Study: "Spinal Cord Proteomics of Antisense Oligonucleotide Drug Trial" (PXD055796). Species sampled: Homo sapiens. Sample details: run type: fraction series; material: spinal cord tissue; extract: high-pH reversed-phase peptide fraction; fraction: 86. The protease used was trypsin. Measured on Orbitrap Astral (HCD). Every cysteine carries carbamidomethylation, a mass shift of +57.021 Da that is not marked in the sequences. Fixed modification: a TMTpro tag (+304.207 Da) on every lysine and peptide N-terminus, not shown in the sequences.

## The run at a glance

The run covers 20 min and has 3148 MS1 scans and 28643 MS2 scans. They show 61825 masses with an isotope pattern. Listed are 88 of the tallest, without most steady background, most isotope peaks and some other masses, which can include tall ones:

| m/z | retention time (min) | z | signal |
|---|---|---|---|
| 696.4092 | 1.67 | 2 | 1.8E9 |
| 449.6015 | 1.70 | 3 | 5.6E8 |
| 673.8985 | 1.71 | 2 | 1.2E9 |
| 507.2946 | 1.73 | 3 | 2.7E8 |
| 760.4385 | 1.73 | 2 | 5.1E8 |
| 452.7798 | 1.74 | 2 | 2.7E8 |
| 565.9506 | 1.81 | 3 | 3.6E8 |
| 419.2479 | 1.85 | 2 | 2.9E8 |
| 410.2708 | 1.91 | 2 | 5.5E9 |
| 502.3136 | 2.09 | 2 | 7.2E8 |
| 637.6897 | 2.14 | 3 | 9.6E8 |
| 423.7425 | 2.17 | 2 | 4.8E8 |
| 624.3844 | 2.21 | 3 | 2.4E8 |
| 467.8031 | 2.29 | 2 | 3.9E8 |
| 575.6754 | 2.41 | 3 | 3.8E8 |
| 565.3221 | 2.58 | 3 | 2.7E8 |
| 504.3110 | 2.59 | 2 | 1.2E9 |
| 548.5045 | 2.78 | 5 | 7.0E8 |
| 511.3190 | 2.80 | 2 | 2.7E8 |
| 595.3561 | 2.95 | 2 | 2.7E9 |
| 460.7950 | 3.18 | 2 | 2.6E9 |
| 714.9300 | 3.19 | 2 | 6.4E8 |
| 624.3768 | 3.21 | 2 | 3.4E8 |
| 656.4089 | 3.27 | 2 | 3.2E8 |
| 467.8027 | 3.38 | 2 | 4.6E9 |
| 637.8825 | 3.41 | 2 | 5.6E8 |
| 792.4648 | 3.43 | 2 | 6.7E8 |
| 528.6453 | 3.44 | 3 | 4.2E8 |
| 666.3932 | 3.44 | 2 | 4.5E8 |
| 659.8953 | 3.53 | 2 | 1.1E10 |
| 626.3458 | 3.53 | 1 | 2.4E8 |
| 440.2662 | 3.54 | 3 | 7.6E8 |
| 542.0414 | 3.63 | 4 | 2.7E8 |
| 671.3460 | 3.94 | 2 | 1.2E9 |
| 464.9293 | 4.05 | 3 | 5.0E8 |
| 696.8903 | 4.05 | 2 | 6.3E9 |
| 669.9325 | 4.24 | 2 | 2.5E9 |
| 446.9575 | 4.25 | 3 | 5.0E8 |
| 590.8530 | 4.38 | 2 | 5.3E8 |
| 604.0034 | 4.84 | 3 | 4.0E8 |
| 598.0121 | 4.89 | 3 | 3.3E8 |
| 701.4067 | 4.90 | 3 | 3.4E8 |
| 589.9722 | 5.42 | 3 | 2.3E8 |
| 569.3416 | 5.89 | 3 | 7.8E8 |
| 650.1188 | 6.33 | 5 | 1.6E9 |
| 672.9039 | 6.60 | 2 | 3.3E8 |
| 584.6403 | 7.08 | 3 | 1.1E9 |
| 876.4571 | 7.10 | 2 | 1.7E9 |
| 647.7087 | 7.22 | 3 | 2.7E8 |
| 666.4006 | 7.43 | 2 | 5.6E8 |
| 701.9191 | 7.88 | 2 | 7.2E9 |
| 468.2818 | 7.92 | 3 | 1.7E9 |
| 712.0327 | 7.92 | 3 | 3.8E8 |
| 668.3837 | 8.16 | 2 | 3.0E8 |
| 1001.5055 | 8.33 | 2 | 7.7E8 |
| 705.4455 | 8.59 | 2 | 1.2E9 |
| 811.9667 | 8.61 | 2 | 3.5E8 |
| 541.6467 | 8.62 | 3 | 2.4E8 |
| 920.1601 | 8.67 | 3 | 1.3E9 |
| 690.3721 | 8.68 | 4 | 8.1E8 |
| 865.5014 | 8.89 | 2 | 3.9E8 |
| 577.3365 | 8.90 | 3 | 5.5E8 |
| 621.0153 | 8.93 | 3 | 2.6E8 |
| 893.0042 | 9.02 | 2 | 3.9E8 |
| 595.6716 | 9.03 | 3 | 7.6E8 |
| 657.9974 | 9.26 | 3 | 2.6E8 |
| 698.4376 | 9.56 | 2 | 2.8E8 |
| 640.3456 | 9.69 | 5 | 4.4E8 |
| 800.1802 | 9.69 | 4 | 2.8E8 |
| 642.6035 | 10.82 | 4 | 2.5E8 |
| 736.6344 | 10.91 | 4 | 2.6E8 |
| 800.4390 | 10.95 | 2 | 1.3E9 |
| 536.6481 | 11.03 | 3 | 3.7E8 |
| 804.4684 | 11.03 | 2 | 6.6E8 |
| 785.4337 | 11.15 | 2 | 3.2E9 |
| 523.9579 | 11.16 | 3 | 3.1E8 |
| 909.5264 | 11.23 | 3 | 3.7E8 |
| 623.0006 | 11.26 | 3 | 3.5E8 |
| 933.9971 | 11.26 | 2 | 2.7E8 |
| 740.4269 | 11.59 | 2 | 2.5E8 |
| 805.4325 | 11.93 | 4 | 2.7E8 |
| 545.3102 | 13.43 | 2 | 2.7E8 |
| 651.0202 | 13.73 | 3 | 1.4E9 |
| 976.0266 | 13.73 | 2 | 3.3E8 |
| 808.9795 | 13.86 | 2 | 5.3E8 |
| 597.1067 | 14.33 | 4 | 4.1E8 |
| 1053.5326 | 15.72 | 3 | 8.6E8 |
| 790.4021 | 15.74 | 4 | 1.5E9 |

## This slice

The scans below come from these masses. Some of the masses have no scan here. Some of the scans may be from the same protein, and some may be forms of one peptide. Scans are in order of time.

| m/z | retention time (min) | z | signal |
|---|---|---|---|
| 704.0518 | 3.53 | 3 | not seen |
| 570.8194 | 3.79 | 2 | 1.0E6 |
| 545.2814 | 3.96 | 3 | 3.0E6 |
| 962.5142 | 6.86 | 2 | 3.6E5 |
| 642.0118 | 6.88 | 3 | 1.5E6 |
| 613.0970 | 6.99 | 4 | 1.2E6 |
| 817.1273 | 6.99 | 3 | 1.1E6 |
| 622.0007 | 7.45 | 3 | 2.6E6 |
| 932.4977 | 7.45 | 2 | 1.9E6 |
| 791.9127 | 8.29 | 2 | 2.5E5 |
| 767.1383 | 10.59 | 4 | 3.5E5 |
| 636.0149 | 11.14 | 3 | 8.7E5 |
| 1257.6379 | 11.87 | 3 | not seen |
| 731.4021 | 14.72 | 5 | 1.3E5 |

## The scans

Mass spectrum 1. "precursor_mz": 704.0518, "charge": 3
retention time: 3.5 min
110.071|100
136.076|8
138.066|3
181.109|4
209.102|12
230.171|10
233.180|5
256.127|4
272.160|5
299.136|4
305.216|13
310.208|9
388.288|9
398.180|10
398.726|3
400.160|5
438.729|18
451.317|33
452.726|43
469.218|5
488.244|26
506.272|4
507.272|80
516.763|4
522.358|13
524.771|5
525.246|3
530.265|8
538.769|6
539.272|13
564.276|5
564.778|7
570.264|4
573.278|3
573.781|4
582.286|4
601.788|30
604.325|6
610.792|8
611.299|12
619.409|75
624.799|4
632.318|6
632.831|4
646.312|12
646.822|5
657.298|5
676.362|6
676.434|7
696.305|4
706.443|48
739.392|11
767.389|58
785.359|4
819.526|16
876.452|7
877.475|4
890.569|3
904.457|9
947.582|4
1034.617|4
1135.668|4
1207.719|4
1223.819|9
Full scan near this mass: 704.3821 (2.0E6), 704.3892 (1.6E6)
Proposed sequence: SDPYHATSGALSPAK
ID confidence: 99%
Peak annotations:
451.317	y1
522.358	y2
619.409	y3
310.208	y3^2
706.443	y4
819.526	y5
890.569	y6
947.582	y7
1034.617	y8
1135.668	y9
507.272	b2
604.325	b3
767.389	b4
904.457	b5
452.726	b5^2
488.244	b6^2
538.769	b7^2
582.286	b8^2
610.792	b9^2
646.312	b10^2
573.278	b8-18^2
601.788	b9-18^2
739.392	a4
876.452	a5
181.109	internal HA-28
209.102	internal HA
256.127	internal SPA
272.160	internal ALS
398.180	internal PYH
469.218	internal PYHA
570.264	internal PYHAT
657.298	internal PYHATS
110.071	imm(H)
136.076	imm(Y)
305.216	tag ion
573.781	b8-18^2+i
611.299	b9^2+i

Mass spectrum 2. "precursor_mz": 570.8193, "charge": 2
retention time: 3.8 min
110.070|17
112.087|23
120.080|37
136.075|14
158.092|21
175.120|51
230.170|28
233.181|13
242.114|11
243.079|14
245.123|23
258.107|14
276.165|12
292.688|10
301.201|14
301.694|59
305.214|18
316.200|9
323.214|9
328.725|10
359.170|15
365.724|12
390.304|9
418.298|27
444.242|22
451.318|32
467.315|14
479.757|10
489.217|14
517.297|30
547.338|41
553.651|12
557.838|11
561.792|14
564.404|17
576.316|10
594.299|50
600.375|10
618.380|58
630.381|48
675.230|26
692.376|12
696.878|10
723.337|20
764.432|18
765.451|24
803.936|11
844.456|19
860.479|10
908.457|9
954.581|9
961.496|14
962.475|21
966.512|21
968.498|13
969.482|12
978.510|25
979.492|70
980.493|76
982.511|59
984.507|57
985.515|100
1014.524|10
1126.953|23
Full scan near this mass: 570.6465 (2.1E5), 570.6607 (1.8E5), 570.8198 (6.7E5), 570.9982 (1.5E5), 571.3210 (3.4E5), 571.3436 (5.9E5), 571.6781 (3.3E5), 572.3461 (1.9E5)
Proposed sequence: LEAFNSR
ID confidence: 90%
Runners-up: IEAFNSR (5%)
Peak annotations under the best match:
175.120	y1
594.299	y5
723.337	y6
418.298	b1
547.338	b2
618.380	b3
765.451	b4
966.512	b6
158.092	y1-17
245.123	y2-17
359.170	y3-17
600.375	b3-18
390.304	a1
112.087	imm(R-17)
120.080	imm(F)
305.214	tag ion

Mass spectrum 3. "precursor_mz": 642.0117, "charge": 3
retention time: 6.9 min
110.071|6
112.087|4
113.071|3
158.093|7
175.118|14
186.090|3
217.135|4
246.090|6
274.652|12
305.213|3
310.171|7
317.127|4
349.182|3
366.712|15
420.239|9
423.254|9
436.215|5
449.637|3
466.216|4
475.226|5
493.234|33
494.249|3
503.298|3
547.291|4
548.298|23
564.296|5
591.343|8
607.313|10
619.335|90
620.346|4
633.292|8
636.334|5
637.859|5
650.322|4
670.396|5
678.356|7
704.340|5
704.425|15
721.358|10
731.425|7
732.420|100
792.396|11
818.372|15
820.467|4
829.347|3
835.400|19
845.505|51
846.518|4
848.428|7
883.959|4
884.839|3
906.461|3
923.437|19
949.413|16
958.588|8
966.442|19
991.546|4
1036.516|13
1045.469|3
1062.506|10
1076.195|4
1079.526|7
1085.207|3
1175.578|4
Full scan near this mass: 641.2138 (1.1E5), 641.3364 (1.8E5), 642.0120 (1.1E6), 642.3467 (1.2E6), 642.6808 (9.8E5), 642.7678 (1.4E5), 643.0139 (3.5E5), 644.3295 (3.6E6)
Proposed sequence: DQALILMNAR(cit)GSSSR
ID confidence: 90%
Peak annotations:
175.118	y1
349.182	y3
436.215	y4
493.234	y5
650.322	y6
721.358	y7
835.400	y8
966.442	y9
1079.526	y10
420.239	b1
548.298	b2
619.335	b3
732.420	b4
845.505	b5
958.588	b6
158.093	y1-17
475.226	y5-18
633.292	y6-17
818.372	y8-17
949.413	y9-17
1062.506	y10-17
1175.578	y11-17
591.343	a3
704.425	a4
636.334	precursor-17^3
246.090	internal MN
317.127	internal MNA
112.087	imm(R-17)
305.213	tag ion

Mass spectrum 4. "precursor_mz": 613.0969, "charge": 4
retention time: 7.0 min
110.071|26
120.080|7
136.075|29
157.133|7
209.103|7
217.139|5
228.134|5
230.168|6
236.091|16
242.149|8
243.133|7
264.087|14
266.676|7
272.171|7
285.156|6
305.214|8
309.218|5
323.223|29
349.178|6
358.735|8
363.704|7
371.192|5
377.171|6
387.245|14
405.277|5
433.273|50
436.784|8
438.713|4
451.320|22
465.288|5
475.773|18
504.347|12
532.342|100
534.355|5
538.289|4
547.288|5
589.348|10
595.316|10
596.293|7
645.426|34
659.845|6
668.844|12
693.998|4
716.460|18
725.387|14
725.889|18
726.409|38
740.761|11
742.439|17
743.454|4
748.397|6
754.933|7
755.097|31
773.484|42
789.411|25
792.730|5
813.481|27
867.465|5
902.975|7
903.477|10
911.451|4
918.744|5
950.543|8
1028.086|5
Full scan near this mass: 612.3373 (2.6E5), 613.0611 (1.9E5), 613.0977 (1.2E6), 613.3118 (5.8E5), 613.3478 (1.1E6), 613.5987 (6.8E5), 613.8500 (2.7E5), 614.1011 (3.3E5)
Proposed sequence: QVIAGVGALEQEHAQYK
ID confidence: 99%
Peak annotations:
451.320	y1
742.439	y3
813.481	y4
950.543	y5
475.773	y5^2
668.844	y8^2
725.387	y9^2
789.411	y11^2
867.465	y13^2
902.975	y14^2
433.273	b1
532.342	b2
645.426	b3
716.460	b4
773.484	b5
595.316	y7-18^2
659.845	y8-18^2
405.277	a1
504.347	a2
209.103	internal HA
228.134	internal AGV
242.149	internal IAG
243.133	internal LE
285.156	internal AGVG
371.192	internal LEQ
110.071	imm(H)
136.075	imm(Y)
305.214	tag ion
725.889	y9^2+i
903.477	y14^2+i

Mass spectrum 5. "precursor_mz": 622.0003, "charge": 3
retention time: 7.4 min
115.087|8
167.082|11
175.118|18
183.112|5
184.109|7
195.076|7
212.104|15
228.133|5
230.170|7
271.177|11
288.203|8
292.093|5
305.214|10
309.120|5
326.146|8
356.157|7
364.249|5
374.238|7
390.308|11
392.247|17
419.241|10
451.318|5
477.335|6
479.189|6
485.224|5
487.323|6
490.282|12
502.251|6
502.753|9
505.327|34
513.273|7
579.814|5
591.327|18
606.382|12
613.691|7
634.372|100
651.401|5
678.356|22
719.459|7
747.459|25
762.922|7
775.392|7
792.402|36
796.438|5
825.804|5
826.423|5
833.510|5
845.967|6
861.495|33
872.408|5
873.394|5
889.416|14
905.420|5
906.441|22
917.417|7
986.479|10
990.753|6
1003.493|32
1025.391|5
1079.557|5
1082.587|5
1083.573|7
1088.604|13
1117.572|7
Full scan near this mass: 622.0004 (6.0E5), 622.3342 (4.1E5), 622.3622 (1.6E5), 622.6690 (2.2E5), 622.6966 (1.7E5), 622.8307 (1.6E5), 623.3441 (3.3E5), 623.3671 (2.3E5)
Proposed sequence: SLELNPNNSTAMLR
ID confidence: 99%
Peak annotations:
175.118	y1
288.203	y2
419.241	y3
490.282	y4
591.327	y5
678.356	y6
792.402	y7
906.441	y8
1003.493	y9
502.251	y9^2
392.247	b1
505.327	b2
634.372	b3
747.459	b4
861.495	b5
271.177	y2-17
889.416	y8-17
986.479	y9-17
487.323	b2-18
364.249	a1
477.335	a2
606.382	a3
719.459	a4
184.109	internal NP-28
212.104	internal NP
228.133	internal LN
326.146	internal NPN
305.214	tag ion

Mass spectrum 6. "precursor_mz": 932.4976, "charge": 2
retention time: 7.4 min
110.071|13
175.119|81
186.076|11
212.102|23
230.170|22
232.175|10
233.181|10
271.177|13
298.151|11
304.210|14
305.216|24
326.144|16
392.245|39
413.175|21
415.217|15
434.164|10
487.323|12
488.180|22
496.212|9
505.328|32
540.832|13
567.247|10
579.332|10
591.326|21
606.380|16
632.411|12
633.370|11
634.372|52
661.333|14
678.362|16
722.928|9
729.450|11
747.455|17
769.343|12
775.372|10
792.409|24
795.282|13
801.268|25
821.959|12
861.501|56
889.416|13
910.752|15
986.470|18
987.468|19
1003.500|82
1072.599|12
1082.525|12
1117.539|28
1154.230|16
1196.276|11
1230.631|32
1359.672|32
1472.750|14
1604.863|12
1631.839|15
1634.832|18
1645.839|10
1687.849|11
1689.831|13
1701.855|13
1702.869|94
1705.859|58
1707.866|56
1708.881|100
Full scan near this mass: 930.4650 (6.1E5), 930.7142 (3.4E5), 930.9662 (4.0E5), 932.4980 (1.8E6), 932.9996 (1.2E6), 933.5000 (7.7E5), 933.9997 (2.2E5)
Same neutral mass as scan 5, in a different charge state and at about the same time. Shared peaks include that scan's b3, b4, b5, y1, y5, y6, y7 and y9.
Proposed sequence: SLELNPNNSTAMLR
ID confidence: 99%
Peak annotations:
175.119	y1
591.326	y5
678.362	y6
792.409	y7
1003.500	y9
1117.539	y10
1230.631	y11
1359.672	y12
1472.750	y13
392.245	b1
505.328	b2
634.372	b3
747.455	b4
861.501	b5
1072.599	b7
271.177	y2-17
661.333	y6-17
775.372	y7-17
889.416	y8-17
986.470	y9-17
487.323	b2-18
729.450	b4-18
606.380	a3
212.102	internal NP
326.144	internal NPN
413.175	internal PNNS
305.216	tag ion
987.468	y9-17+i

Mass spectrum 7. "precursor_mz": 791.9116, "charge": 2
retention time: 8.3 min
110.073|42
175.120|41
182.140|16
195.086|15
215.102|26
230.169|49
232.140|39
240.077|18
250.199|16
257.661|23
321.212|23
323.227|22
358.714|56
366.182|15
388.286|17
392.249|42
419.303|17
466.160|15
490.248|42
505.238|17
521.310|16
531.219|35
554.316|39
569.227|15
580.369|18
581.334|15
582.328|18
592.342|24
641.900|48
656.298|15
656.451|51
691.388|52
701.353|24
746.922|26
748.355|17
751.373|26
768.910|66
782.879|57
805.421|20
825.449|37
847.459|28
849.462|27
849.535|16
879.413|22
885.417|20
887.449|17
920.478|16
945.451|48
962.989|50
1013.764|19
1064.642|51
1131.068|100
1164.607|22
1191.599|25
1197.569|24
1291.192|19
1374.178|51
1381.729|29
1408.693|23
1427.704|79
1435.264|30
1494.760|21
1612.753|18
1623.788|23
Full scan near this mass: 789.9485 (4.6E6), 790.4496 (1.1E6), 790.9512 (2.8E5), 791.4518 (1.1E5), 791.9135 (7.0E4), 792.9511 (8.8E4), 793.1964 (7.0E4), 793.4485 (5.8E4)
Proposed sequence: SFVPLMQEDGR
ID confidence: 45%
Runners-up: other (55%)
Peak annotations:
175.120	y1
232.140	y2
945.451	y8
1191.599	y10
392.249	b1
1408.693	b10
521.310	b2-18

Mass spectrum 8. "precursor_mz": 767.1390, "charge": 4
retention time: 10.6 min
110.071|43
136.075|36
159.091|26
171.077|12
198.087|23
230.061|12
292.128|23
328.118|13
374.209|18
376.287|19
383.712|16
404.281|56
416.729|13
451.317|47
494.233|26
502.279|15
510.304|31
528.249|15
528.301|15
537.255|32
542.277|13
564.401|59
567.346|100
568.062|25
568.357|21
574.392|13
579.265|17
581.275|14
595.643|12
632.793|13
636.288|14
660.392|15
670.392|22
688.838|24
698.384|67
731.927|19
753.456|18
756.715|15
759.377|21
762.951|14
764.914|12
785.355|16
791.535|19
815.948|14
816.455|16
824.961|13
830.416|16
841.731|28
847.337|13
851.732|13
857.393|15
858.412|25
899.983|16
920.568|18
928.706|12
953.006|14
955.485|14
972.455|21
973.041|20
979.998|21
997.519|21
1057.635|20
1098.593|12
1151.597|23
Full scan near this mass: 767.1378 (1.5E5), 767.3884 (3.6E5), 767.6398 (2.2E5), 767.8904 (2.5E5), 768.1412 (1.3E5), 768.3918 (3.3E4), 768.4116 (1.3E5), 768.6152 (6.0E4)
Proposed sequence: VYMCNTESEWYQIHENIIK
ID confidence: 99%
Peak annotations:
451.317	y1
564.401	y2
920.568	y5
1057.635	y6
404.281	b1
567.346	b2
698.384	b3
858.412	b4
972.455	b5
815.948	y10-17^2
376.287	a1
670.392	a3
830.416	a4
292.128	internal YQ
494.233	internal IHEN
110.071	imm(H)
136.075	imm(Y)
159.091	imm(W)
816.455	y10-17^2+i

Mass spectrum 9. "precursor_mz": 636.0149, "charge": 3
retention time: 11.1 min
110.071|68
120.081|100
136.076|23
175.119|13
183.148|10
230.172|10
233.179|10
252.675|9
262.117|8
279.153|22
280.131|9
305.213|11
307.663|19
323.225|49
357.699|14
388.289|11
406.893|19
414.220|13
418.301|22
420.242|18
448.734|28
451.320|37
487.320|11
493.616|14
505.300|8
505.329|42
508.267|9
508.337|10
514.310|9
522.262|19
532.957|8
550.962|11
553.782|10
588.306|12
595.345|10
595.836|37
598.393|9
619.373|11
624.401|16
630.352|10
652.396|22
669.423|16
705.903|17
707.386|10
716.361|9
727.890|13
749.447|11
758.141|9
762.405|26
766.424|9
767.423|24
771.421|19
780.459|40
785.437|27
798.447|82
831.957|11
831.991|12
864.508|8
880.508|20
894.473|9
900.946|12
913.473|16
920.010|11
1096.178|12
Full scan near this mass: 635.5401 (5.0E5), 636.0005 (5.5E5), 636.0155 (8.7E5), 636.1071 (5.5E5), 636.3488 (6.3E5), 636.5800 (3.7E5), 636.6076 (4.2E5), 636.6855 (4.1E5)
Proposed sequence: LSFQNVDPLGENIR
ID confidence: 99%
Peak annotations:
175.119	y1
588.306	y5
798.447	y7
913.473	y8
418.301	b1
505.329	b2
652.396	b3
780.459	b4
448.734	y8-17^2
487.320	b2-18
624.401	a3
630.352	precursor-17^3
120.081	imm(F)
305.213	tag ion

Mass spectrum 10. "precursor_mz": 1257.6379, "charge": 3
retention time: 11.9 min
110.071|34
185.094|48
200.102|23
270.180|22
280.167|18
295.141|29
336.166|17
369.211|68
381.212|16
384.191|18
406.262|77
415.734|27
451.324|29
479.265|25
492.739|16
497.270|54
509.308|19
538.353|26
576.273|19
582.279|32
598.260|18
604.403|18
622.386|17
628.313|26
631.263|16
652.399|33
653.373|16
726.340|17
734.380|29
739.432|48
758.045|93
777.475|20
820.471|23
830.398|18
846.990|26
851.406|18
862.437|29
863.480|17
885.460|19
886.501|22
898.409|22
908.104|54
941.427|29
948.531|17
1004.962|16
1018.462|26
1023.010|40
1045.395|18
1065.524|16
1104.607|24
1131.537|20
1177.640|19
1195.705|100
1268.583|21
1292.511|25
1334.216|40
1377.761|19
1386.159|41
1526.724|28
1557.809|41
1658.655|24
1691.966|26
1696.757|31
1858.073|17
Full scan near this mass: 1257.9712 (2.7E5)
Proposed sequence: TPSTMENDSSNLDPSQAPSLAQPLVFSNSK
ID confidence: 90%
Peak annotations:
451.324	y1
538.353	y2
652.399	y3
739.432	y4
886.501	y5
1195.705	y8
1691.966	y13
406.262	b1
1065.524	b7
1696.757	b13
653.373	y9-18^2
1377.761	y10-17
384.191	internal PSQA
497.270	internal PSLAQ

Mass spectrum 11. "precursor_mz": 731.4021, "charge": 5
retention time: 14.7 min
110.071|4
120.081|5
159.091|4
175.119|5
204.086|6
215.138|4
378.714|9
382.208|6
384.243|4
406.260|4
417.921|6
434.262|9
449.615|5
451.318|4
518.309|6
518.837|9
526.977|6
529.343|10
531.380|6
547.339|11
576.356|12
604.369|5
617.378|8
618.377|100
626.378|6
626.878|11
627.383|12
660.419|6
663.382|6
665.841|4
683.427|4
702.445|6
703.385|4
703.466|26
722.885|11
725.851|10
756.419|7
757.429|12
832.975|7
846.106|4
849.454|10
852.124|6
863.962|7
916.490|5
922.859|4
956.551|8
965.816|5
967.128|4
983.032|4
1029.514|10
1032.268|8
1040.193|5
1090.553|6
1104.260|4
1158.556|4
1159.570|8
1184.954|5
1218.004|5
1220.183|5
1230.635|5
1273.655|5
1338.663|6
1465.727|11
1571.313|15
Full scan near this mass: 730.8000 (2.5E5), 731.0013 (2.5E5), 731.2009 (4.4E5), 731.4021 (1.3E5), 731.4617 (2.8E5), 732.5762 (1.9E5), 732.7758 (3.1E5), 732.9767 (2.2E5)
Proposed sequence: KADLNTITESSAALQNLIEGSEPILEER isolated at M+3
ID confidence: 60%
Runners-up: other (40%)
Peak annotations:
175.119	y1
756.419	y6
378.714	y6^2
1029.514	y9
1158.556	y10
518.837	b4^2
626.378	b6^2
617.378	b6-18^2
832.975	b10-17^2
626.878	b6^2+i
627.383	b6^2+2i
757.429	y6+i

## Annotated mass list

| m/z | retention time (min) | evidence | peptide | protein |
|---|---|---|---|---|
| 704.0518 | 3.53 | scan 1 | SDPYHATSGALSPAK | GJA1 |
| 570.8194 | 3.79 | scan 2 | LEAFNSR | UTRN (or a close relative) |
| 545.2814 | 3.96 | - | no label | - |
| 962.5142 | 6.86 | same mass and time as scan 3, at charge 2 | DQALILMNAR(cit)GSSSR | UTRN |
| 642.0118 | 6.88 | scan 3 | DQALILMNAR(cit)GSSSR | UTRN |
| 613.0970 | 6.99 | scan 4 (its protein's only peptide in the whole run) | QVIAGVGALEQEHAQYK | RASA3 (rests on one peptide) |
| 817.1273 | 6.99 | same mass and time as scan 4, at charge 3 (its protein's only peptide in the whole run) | QVIAGVGALEQEHAQYK | RASA3 (rests on one peptide) |
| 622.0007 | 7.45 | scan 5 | SLELNPNNSTAMLR | SUGT1 |
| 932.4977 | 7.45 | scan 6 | SLELNPNNSTAMLR | SUGT1 |
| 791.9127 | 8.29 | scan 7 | SFVPLMQEDGR (only a guess) | DOCK4, if the peptide is right |
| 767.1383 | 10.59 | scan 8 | VYMCNTESEWYQIHENIIK | DOCK4 |
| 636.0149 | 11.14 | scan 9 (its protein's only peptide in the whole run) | LSFQNVDPLGENIR | PIK3C2B (rests on one peptide) |
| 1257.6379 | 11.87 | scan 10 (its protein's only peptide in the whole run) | TPSTMENDSSNLDPSQAPSLAQPLVFSNSK | UBAP2L (rests on one peptide) |
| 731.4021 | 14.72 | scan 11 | KADLNTITESSAALQNLIEGSEPILEER isolated at M+3 (uncertain) | UTRN, if the peptide is right |

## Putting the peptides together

- Scans 2 and 3: 2 peptides of Utrophin (UTRN, P46939). These scans cover residues 1311-1317 and 1709-1723 of its 3433 residues. 1 of the peptides could also come from a close relative. Scan 11 may belong here too.